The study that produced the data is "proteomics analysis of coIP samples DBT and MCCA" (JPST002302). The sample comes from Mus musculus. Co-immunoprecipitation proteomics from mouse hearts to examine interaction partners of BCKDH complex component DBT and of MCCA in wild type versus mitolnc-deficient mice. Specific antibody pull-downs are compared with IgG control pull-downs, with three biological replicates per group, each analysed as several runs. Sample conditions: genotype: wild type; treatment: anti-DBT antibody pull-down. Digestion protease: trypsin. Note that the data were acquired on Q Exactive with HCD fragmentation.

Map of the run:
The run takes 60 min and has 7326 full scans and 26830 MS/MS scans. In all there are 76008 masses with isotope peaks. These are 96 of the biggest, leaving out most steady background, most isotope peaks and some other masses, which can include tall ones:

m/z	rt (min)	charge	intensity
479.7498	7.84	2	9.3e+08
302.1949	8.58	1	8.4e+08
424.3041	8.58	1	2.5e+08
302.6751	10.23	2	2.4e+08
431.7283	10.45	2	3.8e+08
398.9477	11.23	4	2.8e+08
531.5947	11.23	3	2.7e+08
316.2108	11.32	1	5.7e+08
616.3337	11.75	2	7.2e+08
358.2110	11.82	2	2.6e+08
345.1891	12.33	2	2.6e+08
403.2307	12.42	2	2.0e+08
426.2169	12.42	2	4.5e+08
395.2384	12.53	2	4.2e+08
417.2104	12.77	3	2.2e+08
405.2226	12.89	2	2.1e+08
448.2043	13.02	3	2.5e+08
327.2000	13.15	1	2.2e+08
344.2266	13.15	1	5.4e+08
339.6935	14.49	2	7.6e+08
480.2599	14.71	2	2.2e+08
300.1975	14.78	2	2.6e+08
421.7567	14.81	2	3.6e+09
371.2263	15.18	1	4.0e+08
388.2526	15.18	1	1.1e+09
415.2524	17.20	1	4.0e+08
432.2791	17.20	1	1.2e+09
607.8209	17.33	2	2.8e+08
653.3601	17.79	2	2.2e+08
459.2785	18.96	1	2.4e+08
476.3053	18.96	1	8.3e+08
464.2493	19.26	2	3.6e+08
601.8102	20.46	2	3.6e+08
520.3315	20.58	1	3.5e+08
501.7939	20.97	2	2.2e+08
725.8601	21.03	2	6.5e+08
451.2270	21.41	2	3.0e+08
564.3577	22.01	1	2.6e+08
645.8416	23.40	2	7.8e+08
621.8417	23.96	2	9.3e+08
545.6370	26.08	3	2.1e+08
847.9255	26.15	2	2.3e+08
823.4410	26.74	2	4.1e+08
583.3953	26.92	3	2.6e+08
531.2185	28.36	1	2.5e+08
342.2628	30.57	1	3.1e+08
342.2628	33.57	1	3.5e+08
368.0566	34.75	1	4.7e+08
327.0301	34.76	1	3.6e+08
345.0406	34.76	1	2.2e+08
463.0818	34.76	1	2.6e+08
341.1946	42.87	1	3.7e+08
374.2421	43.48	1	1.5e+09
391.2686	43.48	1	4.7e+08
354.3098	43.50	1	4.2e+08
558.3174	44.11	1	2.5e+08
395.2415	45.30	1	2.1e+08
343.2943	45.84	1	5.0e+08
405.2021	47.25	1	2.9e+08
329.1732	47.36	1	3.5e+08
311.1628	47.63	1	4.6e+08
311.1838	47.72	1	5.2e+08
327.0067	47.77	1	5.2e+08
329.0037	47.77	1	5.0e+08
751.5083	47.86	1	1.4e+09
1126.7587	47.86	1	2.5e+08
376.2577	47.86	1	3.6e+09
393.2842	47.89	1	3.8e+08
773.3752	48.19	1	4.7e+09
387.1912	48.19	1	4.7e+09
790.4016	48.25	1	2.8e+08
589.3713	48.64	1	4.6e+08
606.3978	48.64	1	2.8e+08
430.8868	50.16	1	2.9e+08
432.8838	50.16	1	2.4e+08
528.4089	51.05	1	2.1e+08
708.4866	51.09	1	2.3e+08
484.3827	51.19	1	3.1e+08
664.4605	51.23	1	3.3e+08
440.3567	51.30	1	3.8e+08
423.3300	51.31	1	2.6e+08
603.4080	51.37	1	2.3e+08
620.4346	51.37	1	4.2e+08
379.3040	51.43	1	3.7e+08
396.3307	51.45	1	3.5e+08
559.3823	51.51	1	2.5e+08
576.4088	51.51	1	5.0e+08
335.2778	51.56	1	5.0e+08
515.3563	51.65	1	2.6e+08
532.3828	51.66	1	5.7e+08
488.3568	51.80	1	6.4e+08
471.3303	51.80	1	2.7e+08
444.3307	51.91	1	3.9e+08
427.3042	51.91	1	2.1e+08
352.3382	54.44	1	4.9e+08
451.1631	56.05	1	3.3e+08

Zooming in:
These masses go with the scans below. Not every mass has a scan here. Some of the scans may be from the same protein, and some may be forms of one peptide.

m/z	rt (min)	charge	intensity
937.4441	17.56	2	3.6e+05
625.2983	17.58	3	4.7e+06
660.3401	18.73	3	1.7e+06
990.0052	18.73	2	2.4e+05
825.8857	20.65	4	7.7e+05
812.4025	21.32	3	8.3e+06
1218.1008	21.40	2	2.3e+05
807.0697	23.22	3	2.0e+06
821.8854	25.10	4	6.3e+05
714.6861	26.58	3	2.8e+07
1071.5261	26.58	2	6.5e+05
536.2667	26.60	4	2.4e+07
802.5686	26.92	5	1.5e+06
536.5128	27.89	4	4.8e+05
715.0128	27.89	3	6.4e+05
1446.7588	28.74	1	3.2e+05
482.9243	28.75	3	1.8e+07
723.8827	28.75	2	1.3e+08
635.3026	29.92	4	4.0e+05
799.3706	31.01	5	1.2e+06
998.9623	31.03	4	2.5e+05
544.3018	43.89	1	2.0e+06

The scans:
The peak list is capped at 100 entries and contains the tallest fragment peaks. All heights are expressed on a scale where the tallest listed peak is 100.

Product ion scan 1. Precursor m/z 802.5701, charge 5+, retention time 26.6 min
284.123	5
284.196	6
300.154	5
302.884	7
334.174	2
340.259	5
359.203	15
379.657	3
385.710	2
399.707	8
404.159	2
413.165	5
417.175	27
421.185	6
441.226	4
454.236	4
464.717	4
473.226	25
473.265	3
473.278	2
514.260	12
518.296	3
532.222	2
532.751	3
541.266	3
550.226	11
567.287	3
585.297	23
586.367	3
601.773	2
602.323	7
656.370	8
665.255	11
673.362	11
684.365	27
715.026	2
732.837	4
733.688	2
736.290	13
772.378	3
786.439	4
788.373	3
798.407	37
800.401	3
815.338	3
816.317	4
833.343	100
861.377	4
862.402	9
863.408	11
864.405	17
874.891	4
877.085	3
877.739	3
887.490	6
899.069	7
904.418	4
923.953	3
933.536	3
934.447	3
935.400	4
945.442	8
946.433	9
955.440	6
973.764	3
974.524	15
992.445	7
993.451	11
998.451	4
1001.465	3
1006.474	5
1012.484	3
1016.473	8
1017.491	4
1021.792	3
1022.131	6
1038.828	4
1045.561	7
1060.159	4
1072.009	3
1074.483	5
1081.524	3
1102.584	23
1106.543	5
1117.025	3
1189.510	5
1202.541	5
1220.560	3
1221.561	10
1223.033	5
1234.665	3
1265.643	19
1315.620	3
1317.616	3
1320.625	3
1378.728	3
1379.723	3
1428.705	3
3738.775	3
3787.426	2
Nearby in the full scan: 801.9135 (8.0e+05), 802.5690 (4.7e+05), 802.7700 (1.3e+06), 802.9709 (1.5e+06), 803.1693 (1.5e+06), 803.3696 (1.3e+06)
Peptide call: ERVEAVNM(ox)AEGIIHDTETKM(ox)EEFKDQLPADEC(cam)NK (secure)
Protein: Stress-70 protein, mitochondrial (Hspa9, P38647)
Interpreted peaks:
284.123: internal PAD
284.196: internal GII
300.154: internal VEA
334.174: b6-17^2
399.707: b7^2
404.159: y3-17
413.165: internal PADE
417.175: y7^2
421.185: y3
473.226: b8^2
514.260: b4
532.222: y4-18
550.226: y4
567.287: b5-18
585.297: b5
601.773: b11^2
656.370: a6
665.255: y5
684.365: b6
732.837: y12^2
736.290: y6
798.407: b7
815.338: y7-18
816.317: y7-17
833.343: y7
935.400: y15^2
945.442: b8
946.433: y8
955.440: y24^3
998.451: y25^3
1006.474: b18^2
1016.473: b9
1021.792: b26^3
1022.131: y26^3
1074.483: y9
1081.524: b10-64
1189.510: y10
1202.541: b11
1315.620: b12
1317.616: y11
1428.705: b13

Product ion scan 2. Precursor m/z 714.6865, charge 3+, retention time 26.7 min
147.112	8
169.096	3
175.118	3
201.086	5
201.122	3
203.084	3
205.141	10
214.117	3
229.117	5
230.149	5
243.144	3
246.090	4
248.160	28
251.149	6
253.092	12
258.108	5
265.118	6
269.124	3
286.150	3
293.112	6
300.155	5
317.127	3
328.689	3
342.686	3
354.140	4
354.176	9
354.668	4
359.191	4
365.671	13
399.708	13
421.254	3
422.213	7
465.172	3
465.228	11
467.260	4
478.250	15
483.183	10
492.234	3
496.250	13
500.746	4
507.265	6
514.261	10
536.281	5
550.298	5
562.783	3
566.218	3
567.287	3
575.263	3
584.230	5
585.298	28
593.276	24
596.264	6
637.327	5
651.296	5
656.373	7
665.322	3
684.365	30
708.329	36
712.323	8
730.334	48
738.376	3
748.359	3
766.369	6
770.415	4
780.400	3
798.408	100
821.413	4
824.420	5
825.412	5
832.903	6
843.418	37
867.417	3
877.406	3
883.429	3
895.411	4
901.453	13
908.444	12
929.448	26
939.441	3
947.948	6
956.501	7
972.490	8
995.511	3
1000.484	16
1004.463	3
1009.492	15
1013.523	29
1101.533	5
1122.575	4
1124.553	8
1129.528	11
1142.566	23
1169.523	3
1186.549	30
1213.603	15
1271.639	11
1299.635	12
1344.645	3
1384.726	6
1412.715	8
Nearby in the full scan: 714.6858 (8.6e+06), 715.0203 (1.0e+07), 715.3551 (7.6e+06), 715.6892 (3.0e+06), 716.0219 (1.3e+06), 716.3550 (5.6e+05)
Relative to scan 1, the neutral mass is about 1866.78 Da lighter. The peaks in common include that scan's b4, b5, b6, b7 and b7^2.
Peptide call: ERVEAVNMAEGIIHDTETK (secure)
Protein: Stress-70 protein, mitochondrial (Hspa9, P38647)
Interpreted peaks:
147.112: y1
201.086: internal EA
201.122: internal VE-28
203.084: internal MA
214.117: internal VN
229.117: internal VE
230.149: y2-18
246.090: internal NM
248.160: y2
251.149: internal IH
253.092: internal HD
258.108: internal AEG
269.124: b2-17
286.150: b2
300.155: internal VEA
317.127: internal NMA
342.686: b6^2
354.140: internal HDT
359.191: y3-18
365.671: y6^2
399.708: b7^2
421.254: internal GIIH
422.213: y7^2
465.228: b8^2
478.250: y4
483.183: internal HDTE
492.234: b9-17^2
496.250: b4-18
500.746: b9^2
507.265: y9^2
514.261: b4
562.783: y10-18^2
567.287: b5-18
575.263: y5-18
585.298: b5
593.276: y5
656.373: a6
684.365: b6
712.323: y6-18
730.334: y6
770.415: a7
780.400: b7-18
798.408: b7
825.412: y7-18
832.903: b15^2
843.418: y7
883.429: b16^2
901.453: a8
929.448: b8
939.441: b17-17^2
947.948: b17^2
956.501: y8
972.490: a9
995.511: y9-18
1000.484: b9
1013.523: y9
1101.533: a10
1124.553: y10-18
1129.528: b10
1142.566: y10
1169.523: b11-17
1186.549: b11
1213.603: y11
1271.639: a12
1299.635: b12
1344.645: y12
1384.726: a13
1412.715: b13

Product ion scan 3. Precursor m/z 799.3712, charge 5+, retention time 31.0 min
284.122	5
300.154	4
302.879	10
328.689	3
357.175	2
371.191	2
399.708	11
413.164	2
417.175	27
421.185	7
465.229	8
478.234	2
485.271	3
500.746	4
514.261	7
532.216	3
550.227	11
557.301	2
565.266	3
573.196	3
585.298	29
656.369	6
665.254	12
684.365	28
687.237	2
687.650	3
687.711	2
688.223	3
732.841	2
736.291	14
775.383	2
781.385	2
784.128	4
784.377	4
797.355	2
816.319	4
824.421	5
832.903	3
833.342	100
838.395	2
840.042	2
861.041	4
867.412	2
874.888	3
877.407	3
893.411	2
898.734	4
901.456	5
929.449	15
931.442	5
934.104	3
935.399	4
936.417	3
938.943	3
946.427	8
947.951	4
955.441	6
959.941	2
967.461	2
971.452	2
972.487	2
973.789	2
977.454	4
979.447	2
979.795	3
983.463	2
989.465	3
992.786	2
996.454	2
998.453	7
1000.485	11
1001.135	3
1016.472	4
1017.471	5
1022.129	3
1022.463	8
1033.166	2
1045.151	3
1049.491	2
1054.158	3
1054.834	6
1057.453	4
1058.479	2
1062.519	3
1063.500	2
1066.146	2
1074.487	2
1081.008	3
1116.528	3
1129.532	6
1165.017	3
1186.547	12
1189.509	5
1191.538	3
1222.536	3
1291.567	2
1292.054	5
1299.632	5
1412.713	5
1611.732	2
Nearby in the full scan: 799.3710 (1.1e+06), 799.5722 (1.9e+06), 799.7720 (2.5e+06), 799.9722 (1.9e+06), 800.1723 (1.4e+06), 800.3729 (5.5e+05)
Compared with scan 1, the neutral mass is about 15.99 Da lighter. Shared peaks include that scan's y8, y9, y10, y12^2, y15^2, y24^3, y25^3 and y26^3. Shifted by that mass, divided by the ion's charge: scan 1's b8 to 929.449, b8^2 to 465.229, b9 to 1000.485, b11 to 1186.547, b12 to 1299.632.
Peptide call: ERVEAVNMAEGIIHDTETKM(ox)EEFKDQLPADEC(cam)NK (secure)
Protein: Stress-70 protein, mitochondrial (Hspa9, P38647)
Interpreted peaks:
284.122: internal PAD
300.154: internal VEA
357.175: internal DQL
371.191: internal AEGI
399.708: b7^2
413.164: internal PADE
417.175: y7^2
421.185: y3
465.229: b8^2
485.271: internal KDQL
500.746: b9^2
514.261: b4
532.216: y4-18
550.227: y4
557.301: a5
565.266: b10^2
573.196: internal PADEC(cam)
585.298: b5
656.369: a6
665.254: y5
684.365: b6
687.237: internal PADEC(cam)N
732.841: y12^2
736.291: y6
775.383: b14^2
781.385: b7-17
797.355: y13^2
816.319: y7-17
832.903: b15^2
833.342: y7
861.041: y21^3
898.734: y22^3
901.456: a8
929.449: b8
935.399: y15^2
938.943: b17-18^2
946.427: y8
947.951: b17^2
955.441: y24^3
972.487: a9
973.789: b25^3
983.463: b9-17
989.465: b18-18^2
998.453: y25^3
1000.485: b9
1016.472: b26^3
1022.129: y26^3
1022.463: y26^3 13C
1054.158: b27^3
1057.453: y9-17
1062.519: b19^2
1074.487: y9
1129.532: b10
1165.017: y19^2
1186.547: b11
1189.509: y10
1222.536: y20^2
1299.632: b12
1412.713: b13

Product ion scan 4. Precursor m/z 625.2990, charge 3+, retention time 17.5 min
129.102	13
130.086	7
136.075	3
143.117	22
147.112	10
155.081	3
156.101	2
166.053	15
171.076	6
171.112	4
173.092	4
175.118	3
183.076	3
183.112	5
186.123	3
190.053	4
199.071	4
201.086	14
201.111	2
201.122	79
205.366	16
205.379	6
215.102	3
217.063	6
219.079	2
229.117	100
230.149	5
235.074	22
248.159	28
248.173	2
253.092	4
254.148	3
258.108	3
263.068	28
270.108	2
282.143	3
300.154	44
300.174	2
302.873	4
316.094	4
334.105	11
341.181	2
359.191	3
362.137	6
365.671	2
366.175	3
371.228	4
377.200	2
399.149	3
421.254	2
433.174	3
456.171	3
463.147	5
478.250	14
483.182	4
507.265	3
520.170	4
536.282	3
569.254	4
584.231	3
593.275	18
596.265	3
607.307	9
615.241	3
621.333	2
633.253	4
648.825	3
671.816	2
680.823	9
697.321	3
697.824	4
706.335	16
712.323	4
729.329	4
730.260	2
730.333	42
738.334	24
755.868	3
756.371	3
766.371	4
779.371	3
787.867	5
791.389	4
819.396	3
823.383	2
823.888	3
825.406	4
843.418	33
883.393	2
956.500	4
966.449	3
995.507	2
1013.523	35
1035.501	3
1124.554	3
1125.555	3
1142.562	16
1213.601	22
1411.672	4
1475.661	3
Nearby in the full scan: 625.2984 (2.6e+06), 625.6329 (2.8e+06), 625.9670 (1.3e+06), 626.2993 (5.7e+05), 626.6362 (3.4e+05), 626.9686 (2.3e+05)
Relative to scan 2, the neutral mass is about 268.16 Da lighter. The peaks in common include that scan's y6, y6^2, y7, y8, y9, y9^2, y10 and y11.
Peptide call: VEAVN(deam)M(ox)AEGIIHDTETK (secure)
Protein: Stress-70 protein, mitochondrial (Hspa9, P38647)
Interpreted peaks:
129.102: y1-18
130.086: y1-17
143.117: internal AV-28
147.112: y1
171.112: internal AV
173.092: internal EA-28
183.076: internal EA-18
201.086: internal EA
201.122: a2
215.102: internal VN(deam)
219.079: internal M(ox)A
229.117: b2
230.149: y2-18
235.074: internal N(deam)M(ox)-28
248.159: y2
253.092: internal HD
258.108: internal AEG
263.068: internal N(deam)M(ox)
282.143: b3-18
300.154: b3
334.105: internal N(deam)M(ox)A
359.191: y3-18
362.137: internal VN(deam)M(ox)
365.671: y6^2
366.175: internal IHD
377.200: y3
421.254: internal GIIH
433.174: internal AVN(deam)M(ox)
463.147: internal N(deam)M(ox)AE
478.250: y4
483.182: internal HDTE
507.265: y9^2
593.275: y5
607.307: y11^2
648.825: y12-64^2
671.816: y12-18^2
680.823: y12^2
706.335: y13-64^2
712.323: y6-18
729.329: y13-18^2
730.333: y6
738.334: y13^2
755.868: y14-64^2
756.371: y14-64^2 13C
787.867: y14^2
791.389: y15-64^2
823.383: y15^2
823.888: y15^2 13C
825.406: y7-18
843.418: y7
956.500: y8
995.507: y9-18
1013.523: y9
1124.554: y10-18
1125.555: y10-18 13C
1142.562: y10
1213.601: y11
1411.672: y13-64
1475.661: y13

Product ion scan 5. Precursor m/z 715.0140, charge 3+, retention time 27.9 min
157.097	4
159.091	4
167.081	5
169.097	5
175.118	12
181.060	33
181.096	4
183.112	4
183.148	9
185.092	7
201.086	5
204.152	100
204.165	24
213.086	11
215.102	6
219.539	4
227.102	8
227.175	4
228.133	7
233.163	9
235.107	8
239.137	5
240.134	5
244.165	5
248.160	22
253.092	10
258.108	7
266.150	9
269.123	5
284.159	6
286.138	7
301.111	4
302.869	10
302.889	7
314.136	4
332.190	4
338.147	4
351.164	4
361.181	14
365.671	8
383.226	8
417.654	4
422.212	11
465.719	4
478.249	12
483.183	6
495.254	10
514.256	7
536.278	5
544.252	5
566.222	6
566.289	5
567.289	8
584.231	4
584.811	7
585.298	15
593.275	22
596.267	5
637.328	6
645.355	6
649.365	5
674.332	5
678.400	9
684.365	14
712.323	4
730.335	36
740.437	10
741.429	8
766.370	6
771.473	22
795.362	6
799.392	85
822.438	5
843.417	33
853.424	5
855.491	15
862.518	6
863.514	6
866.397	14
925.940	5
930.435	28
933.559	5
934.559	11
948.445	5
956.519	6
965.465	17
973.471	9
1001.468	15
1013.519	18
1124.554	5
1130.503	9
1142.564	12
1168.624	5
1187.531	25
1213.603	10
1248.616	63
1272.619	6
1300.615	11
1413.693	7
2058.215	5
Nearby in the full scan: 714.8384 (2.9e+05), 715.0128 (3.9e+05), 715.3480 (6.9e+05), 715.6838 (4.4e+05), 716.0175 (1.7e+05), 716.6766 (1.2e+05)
Compared with scan 2, this peptide measures about 0.98 Da heavier. Recurring here: scan 2's y5, y6, y6^2, y7, y7^2, y9, y10 and y11. Moved by the same mass, divided by the ion's charge: that scan's b7 to 799.392, b8 to 930.435, b8^2 to 465.719, b9 to 1001.468, b10 to 1130.503.
Peptide call: ERVEAVN(deam)MAEGIIHDTETK (secure)
Protein: Stress-70 protein, mitochondrial (Hspa9, P38647)
Interpreted peaks:
248.160: y2
258.108: internal AEG
269.123: b2-17
286.138: internal AVN(deam)
365.671: y6^2
422.212: y7^2
465.719: b8^2
478.249: y4
483.183: internal HDTE
514.256: b4
567.289: b5-18
585.298: b5
593.275: y5
684.365: b6
712.323: y6-18
730.335: y6
799.392: b7
843.417: y7
930.435: b8
948.445: b17^2
973.471: a9
1001.468: b9
1013.519: y9
1124.554: y10-18
1130.503: b10
1142.564: y10
1187.531: b11
1213.603: y11
1272.619: a12
1300.615: b12
1413.693: b13

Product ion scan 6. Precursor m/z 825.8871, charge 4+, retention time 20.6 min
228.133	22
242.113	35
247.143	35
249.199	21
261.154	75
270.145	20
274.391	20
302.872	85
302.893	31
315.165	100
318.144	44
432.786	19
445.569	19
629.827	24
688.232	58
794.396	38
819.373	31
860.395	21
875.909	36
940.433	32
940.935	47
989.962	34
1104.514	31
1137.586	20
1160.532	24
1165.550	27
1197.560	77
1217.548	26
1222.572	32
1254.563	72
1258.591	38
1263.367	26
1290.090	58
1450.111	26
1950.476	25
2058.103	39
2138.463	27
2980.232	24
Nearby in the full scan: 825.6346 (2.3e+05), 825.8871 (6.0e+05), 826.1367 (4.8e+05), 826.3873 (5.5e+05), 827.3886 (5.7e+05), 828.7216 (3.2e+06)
Peptide call: SQVFSTAADGQTQVEIKVC(cam)QGEREM(ox)AGDNK picked at isotope +1 (probable)
Protein: Stress-70 protein, mitochondrial (Hspa9, P38647)
Interpreted peaks:
261.154: y2
315.165: b3
819.373: y14^2
860.395: y23^3
875.909: y15^2
940.433: y16^2
940.935: y16^2 13C
989.962: y17^2
1104.514: y19^2
1222.572: y22-64^2
1254.563: y22^2
1290.090: y23^2

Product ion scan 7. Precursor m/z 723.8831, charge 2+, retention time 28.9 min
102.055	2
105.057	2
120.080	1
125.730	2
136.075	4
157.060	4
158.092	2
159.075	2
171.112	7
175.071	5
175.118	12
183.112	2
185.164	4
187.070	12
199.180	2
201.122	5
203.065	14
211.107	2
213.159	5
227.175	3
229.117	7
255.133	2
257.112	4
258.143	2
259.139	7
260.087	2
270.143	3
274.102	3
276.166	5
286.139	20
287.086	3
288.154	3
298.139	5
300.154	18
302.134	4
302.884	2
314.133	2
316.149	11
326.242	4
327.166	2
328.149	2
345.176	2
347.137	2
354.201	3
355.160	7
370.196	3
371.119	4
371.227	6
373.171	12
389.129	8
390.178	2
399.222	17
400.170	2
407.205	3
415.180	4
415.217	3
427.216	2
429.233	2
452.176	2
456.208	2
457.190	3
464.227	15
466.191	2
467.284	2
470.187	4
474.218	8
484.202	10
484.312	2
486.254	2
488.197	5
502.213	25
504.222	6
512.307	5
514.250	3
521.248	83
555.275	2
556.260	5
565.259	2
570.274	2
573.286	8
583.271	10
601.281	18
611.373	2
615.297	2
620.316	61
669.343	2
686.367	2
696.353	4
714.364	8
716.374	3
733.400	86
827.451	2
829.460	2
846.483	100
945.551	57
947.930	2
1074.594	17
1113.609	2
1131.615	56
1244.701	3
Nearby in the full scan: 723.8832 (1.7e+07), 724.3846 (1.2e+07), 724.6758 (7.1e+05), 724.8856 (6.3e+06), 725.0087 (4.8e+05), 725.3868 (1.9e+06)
Peptide call: SDIGEVILVGGMTR (secure)
Protein: Stress-70 protein, mitochondrial (Hspa9, P38647)
Interpreted peaks:
102.055: Imm-E
158.092: y1-17
159.075: internal GE-28
171.112: internal IG
175.071: a2
175.118: y1
185.164: internal VI-28
187.070: internal GE
199.180: internal IL-28
201.122: internal DI-28
203.065: b2
213.159: internal VI
227.175: internal IL
229.117: internal DI
259.139: y2-17
276.166: y2
286.139: internal DIG
288.154: a3
298.139: b3-18
300.154: internal IGE
316.149: b3
326.242: internal VIL
345.176: a4
347.137: internal GGMT
355.160: b4-18
373.171: b4
390.178: y3-17
399.222: internal IGEV
407.205: y3
415.180: internal DIGE
464.227: y4
474.218: a5
484.202: b5-18
502.213: b5
504.222: y5-17
521.248: y5
573.286: a6
583.271: b6-18
601.281: b6
620.316: y6
686.367: a7
696.353: b7-18
714.364: b7
716.374: y7-17
733.400: y7
827.451: b8
829.460: y8-17
846.483: y8
945.551: y9
1074.594: y10
1113.609: y11-18
1131.615: y11
1244.701: y12

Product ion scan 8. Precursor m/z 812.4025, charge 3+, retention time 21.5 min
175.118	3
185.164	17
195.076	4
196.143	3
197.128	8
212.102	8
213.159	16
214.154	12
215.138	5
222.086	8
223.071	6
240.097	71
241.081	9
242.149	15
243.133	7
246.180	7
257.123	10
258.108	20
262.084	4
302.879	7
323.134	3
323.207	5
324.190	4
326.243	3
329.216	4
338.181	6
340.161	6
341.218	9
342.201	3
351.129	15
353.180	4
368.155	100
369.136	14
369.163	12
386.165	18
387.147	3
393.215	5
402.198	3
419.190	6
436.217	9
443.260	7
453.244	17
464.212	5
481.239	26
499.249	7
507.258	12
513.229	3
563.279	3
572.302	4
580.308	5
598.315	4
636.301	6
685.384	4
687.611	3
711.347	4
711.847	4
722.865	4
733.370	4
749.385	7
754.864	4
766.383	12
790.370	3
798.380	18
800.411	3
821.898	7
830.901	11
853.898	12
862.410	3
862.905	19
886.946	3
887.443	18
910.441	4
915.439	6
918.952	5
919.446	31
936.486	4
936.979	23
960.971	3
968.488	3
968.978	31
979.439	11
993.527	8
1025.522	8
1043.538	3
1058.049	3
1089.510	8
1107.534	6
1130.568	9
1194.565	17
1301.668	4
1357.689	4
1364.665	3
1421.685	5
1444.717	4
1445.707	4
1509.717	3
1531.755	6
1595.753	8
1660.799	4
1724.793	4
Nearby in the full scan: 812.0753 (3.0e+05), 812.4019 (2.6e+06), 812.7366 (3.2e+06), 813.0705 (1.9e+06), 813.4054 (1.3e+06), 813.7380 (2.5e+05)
Peptide call: EQQIVIQ(deam)SSGGLSKDDIENM(ox)VK (secure)
Protein: Stress-70 protein, mitochondrial (Hspa9, P38647)
Interpreted peaks:
185.164: internal IV-28
213.159: internal IV
214.154: internal QI-28
215.138: internal IQ(deam)-28
240.097: b2-18
241.081: b2-17
242.149: internal QI
243.133: internal IQ(deam)
246.180: y2
257.123: internal QQ
258.108: b2
262.084: internal NM(ox)
326.243: internal IVI
329.216: y3-64
341.218: internal QIV
342.201: internal VIQ(deam)
368.155: b3-18
369.136: b3-17
386.165: b3
393.215: y3
443.260: y4-64
481.239: b4-18
499.249: b4
507.258: y4
572.302: y5-64
580.308: b5-18
598.315: b5
636.301: y5
685.384: y6-64
711.347: y13^2
711.847: y13^2 13C
722.865: y14-64^2
749.385: y6
754.864: y14^2
766.383: y15-64^2
798.380: y15^2
800.411: y7-64
830.901: y16-64^2
853.898: y16-18^2
862.905: y16^2
887.443: y17-64^2
910.441: b8-17
915.439: y8-64
919.446: y17^2
936.979: y18-64^2
968.978: y18^2
979.439: y8
1025.522: y19^2
1043.538: y9-64
1089.510: y9-18
1107.534: y9
1130.568: y10-64
1194.565: y10
1357.689: y13-64
1364.665: y12
1421.685: y13
1444.717: y14-64
1531.755: y15-64
1595.753: y15
1660.799: y16-64
1724.793: y16

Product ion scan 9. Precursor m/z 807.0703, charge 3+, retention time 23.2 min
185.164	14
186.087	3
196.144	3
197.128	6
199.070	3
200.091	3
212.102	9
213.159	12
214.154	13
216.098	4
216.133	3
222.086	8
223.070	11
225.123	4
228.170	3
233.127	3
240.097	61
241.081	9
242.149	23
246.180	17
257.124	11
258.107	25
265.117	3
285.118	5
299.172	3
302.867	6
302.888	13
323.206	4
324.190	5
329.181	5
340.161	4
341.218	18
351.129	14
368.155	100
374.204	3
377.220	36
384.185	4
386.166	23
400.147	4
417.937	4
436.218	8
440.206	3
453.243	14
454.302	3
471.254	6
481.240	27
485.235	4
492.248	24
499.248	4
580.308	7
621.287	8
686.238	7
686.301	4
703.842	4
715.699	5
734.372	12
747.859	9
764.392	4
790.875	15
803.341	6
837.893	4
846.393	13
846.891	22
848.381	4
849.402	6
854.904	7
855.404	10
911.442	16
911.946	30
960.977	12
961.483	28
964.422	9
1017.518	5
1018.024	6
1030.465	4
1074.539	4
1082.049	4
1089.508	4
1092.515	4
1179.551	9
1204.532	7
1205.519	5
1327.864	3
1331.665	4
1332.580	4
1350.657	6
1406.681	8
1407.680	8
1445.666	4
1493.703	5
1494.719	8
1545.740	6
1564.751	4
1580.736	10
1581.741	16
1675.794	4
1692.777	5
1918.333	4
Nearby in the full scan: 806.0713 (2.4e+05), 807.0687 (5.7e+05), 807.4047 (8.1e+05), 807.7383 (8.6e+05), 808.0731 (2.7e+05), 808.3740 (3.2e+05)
Against scan 8, this peptide measures about 16.00 Da lighter. Recurring here: scan 8's b2, b3, b4 and y2. Moved by the same mass, divided by the ion's charge: scan 8's y3 to 377.220, y16^2 to 854.904, y17^2 to 911.442, y18^2 to 960.977, y19^2 to 1017.518.
Peptide call: EQQIVIQSSGGLSKDDIEN(deam)MVK (secure)
Protein: Stress-70 protein, mitochondrial (Hspa9, P38647)
Interpreted peaks:
185.164: internal IV-28
213.159: internal IV
214.154: internal QI-28
216.098: internal QS
216.133: internal SK
228.170: y2-18
240.097: b2-18
241.081: b2-17
242.149: internal QI
246.180: y2
257.124: internal QQ
258.107: b2
329.181: internal IQS
341.218: internal QIV
368.155: b3-18
377.220: y3
386.166: b3
454.302: internal QIVI
471.254: a4
481.240: b4-18
492.248: y4
499.248: b4
580.308: b5-18
621.287: y5
703.842: y13^2
734.372: y6
790.875: y15^2
846.393: y16-17^2
846.891: y16-17^2 13C
849.402: y7
854.904: y16^2
855.404: y16^2 13C
911.442: y17^2
911.946: y17^2 13C
960.977: y18^2
961.483: y18^2 13C
964.422: y8
1017.518: y19^2
1018.024: y19^2 13C
1092.515: y9
1179.551: y10
1406.681: y13
1407.680: y13 13C
1493.703: y14
1494.719: y14 13C
1580.736: y15
1581.741: y15 13C

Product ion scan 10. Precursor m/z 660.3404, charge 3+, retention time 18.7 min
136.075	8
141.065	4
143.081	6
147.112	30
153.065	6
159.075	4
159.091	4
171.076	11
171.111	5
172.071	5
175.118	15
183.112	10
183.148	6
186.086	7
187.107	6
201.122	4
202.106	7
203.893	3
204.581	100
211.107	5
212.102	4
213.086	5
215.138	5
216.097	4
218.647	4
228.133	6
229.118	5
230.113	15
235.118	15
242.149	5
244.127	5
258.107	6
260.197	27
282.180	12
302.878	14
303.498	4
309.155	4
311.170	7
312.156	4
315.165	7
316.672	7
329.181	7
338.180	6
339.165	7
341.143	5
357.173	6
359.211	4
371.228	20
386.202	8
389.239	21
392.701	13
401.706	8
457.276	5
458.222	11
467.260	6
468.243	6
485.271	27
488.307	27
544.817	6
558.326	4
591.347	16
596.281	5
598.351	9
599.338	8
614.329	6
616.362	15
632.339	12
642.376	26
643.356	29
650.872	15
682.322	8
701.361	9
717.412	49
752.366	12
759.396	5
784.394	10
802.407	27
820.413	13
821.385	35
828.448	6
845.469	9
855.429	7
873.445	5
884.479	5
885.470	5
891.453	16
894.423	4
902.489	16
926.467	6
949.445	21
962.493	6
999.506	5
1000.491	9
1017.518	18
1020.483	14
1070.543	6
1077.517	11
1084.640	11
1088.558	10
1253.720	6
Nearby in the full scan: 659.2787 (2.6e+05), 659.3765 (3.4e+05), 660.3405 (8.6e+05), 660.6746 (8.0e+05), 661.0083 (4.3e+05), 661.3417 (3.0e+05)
Peptide call: (ac)-KSQVFSTAADGQTQVEIK (secure)
Protein: Stress-70 protein, mitochondrial (Hspa9, P38647)
Interpreted peaks:
143.081: internal AA
147.112: y1
171.111: b1
186.086: internal GQ
201.122: internal VE-28
211.107: internal VE-18
212.102: internal QT-18
216.097: internal SQ
228.133: internal QV
229.118: internal VE
230.113: internal QT
244.127: internal TAA
258.107: internal AAD
260.197: y2
311.170: internal TQV-18
315.165: internal SQV
316.672: b5^2
329.181: internal TQV
339.165: internal QVE-18
357.173: internal QVE
359.211: y6^2
371.228: y3-18
386.202: b3
389.239: y3
401.706: b7-18^2
457.276: a4
458.222: internal TQVE
467.260: b4-18
468.243: b4-17
485.271: b4
488.307: y4
598.351: y5-18
599.338: y5-17
614.329: b5-18
616.362: y5
632.339: b5
682.322: b13^2
701.361: b6-18
717.412: y6
802.407: b7-18
820.413: b7
828.448: y7-17
845.469: y7
873.445: b8-18
884.479: y8-18
885.470: y8-17
891.453: b8
902.489: y8
962.493: b9
999.506: y9-18
1000.491: y9-17
1017.518: y9
1070.543: y10-18
1077.517: b10
1088.558: y10

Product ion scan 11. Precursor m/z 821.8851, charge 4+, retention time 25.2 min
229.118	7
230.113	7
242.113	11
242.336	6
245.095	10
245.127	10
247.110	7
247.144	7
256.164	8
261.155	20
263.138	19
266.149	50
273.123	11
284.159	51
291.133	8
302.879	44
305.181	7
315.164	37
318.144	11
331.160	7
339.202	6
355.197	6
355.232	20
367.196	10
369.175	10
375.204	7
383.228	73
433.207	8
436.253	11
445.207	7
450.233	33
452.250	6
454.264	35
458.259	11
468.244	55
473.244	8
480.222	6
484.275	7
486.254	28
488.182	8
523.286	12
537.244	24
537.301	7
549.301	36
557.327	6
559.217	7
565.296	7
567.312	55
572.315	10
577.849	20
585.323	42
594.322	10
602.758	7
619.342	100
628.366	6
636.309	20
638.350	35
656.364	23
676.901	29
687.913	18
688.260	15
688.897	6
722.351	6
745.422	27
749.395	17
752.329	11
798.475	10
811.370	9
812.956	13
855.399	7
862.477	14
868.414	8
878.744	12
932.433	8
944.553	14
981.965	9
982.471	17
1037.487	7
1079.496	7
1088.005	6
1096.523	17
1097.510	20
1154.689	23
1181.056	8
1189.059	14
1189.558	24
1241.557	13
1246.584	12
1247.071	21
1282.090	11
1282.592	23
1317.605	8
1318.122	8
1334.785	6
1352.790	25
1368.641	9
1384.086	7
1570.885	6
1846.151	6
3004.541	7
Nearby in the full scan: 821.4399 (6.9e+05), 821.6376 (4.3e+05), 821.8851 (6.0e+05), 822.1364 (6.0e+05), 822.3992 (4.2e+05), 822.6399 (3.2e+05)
Peptide call: SQVFSTAADGQTQVEIKVC(cam)QGEREMAGDNK picked at isotope +1 (uncertain) or SQVFSTAADGQ(deam)TQVEIKVC(cam)QGEREMAGDNK (uncertain)
The 1 Da shift has two readings: isotope or deamidation.
Protein: Stress-70 protein, mitochondrial (Hspa9, P38647)
Interpreted peaks, taking the likeliest candidate:
261.155: y2
315.164: b3
318.144: y6^2
433.207: y4
445.207: b4-17
811.370: y14^2
878.744: y24^3
932.433: y16^2
981.965: y17^2
982.471: y17^2 13C
1037.487: y18-17^2
1088.005: y19-17^2
1096.523: y19^2
1189.059: y21^2
1189.558: y21^2 13C
1246.584: y22^2
1282.090: y23^2
1282.592: y23^2 13C
1317.605: y24^2

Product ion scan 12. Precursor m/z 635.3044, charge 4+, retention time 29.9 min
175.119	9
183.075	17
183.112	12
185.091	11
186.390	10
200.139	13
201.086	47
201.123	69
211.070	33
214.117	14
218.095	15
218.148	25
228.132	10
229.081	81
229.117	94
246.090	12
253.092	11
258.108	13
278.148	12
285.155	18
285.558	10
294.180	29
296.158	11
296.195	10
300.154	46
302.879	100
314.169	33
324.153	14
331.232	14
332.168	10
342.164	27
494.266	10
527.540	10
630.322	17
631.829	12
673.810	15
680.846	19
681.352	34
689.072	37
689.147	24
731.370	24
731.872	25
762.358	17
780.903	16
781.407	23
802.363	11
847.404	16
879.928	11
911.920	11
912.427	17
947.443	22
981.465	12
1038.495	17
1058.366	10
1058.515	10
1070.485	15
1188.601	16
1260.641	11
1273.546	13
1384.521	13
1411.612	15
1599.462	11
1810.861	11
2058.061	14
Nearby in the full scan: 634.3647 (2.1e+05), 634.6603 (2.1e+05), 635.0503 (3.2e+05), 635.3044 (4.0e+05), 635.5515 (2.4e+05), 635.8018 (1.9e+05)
Peptide call: VEAVNMAEGIIHDTETKM(ox)EEFK picked at isotope +1 (probable)
Protein: Stress-70 protein, mitochondrial (Hspa9, P38647)
Interpreted peaks:
201.123: a2
229.117: b2
258.108: internal AEG
285.155: internal AVN
294.180: y2
300.154: b3
762.358: y12^2
847.404: y14^2
879.928: y15-64^2
911.920: y15^2
912.427: y15^2 13C
947.443: y16^2
1273.546: y10

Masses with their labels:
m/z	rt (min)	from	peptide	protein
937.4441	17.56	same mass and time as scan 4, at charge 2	VEAVN(deam)M(ox)AEGIIHDTETK	Hspa9
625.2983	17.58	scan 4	VEAVN(deam)M(ox)AEGIIHDTETK	Hspa9
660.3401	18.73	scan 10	(ac)-KSQVFSTAADGQTQVEIK	Hspa9
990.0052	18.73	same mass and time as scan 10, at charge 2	(ac)-KSQVFSTAADGQTQVEIK	Hspa9
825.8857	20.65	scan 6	SQVFSTAADGQTQVEIKVC(cam)QGEREM(ox)AGDNK picked at isotope +1	Hspa9
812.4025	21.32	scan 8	EQQIVIQ(deam)SSGGLSKDDIENM(ox)VK	Hspa9
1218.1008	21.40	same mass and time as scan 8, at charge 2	EQQIVIQ(deam)SSGGLSKDDIENM(ox)VK	Hspa9
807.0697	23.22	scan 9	EQQIVIQSSGGLSKDDIEN(deam)MVK	Hspa9
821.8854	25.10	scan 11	SQVFSTAADGQTQVEIKVC(cam)QGEREMAGDNK picked at isotope +1 (uncertain)	Hspa9
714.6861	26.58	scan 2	ERVEAVNMAEGIIHDTETK	Hspa9
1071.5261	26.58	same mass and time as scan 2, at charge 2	ERVEAVNMAEGIIHDTETK	Hspa9
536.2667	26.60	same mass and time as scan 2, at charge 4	ERVEAVNMAEGIIHDTETK	Hspa9
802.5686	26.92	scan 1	ERVEAVNM(ox)AEGIIHDTETKM(ox)EEFKDQLPADEC(cam)NK	Hspa9
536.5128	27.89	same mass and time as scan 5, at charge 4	ERVEAVN(deam)MAEGIIHDTETK	Hspa9
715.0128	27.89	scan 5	ERVEAVN(deam)MAEGIIHDTETK	Hspa9
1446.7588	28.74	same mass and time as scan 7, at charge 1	SDIGEVILVGGMTR	Hspa9
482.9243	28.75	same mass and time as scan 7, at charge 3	SDIGEVILVGGMTR	Hspa9
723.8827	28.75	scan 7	SDIGEVILVGGMTR	Hspa9
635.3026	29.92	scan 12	VEAVNMAEGIIHDTETKM(ox)EEFK picked at isotope +1	Hspa9
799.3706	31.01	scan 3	ERVEAVNMAEGIIHDTETKM(ox)EEFKDQLPADEC(cam)NK	Hspa9
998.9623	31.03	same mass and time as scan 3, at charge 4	ERVEAVNMAEGIIHDTETKM(ox)EEFKDQLPADEC(cam)NK	Hspa9
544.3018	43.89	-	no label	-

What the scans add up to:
- Scans 1, 2, 3, 4, 5, 6, 7, 8, 9, 10, 11 and 12: 8 peptides of Stress-70 protein, mitochondrial (Hspa9, P38647). These scans cover residues 378-391, 468-498, 542-563 and 577-610 of its 679 residues.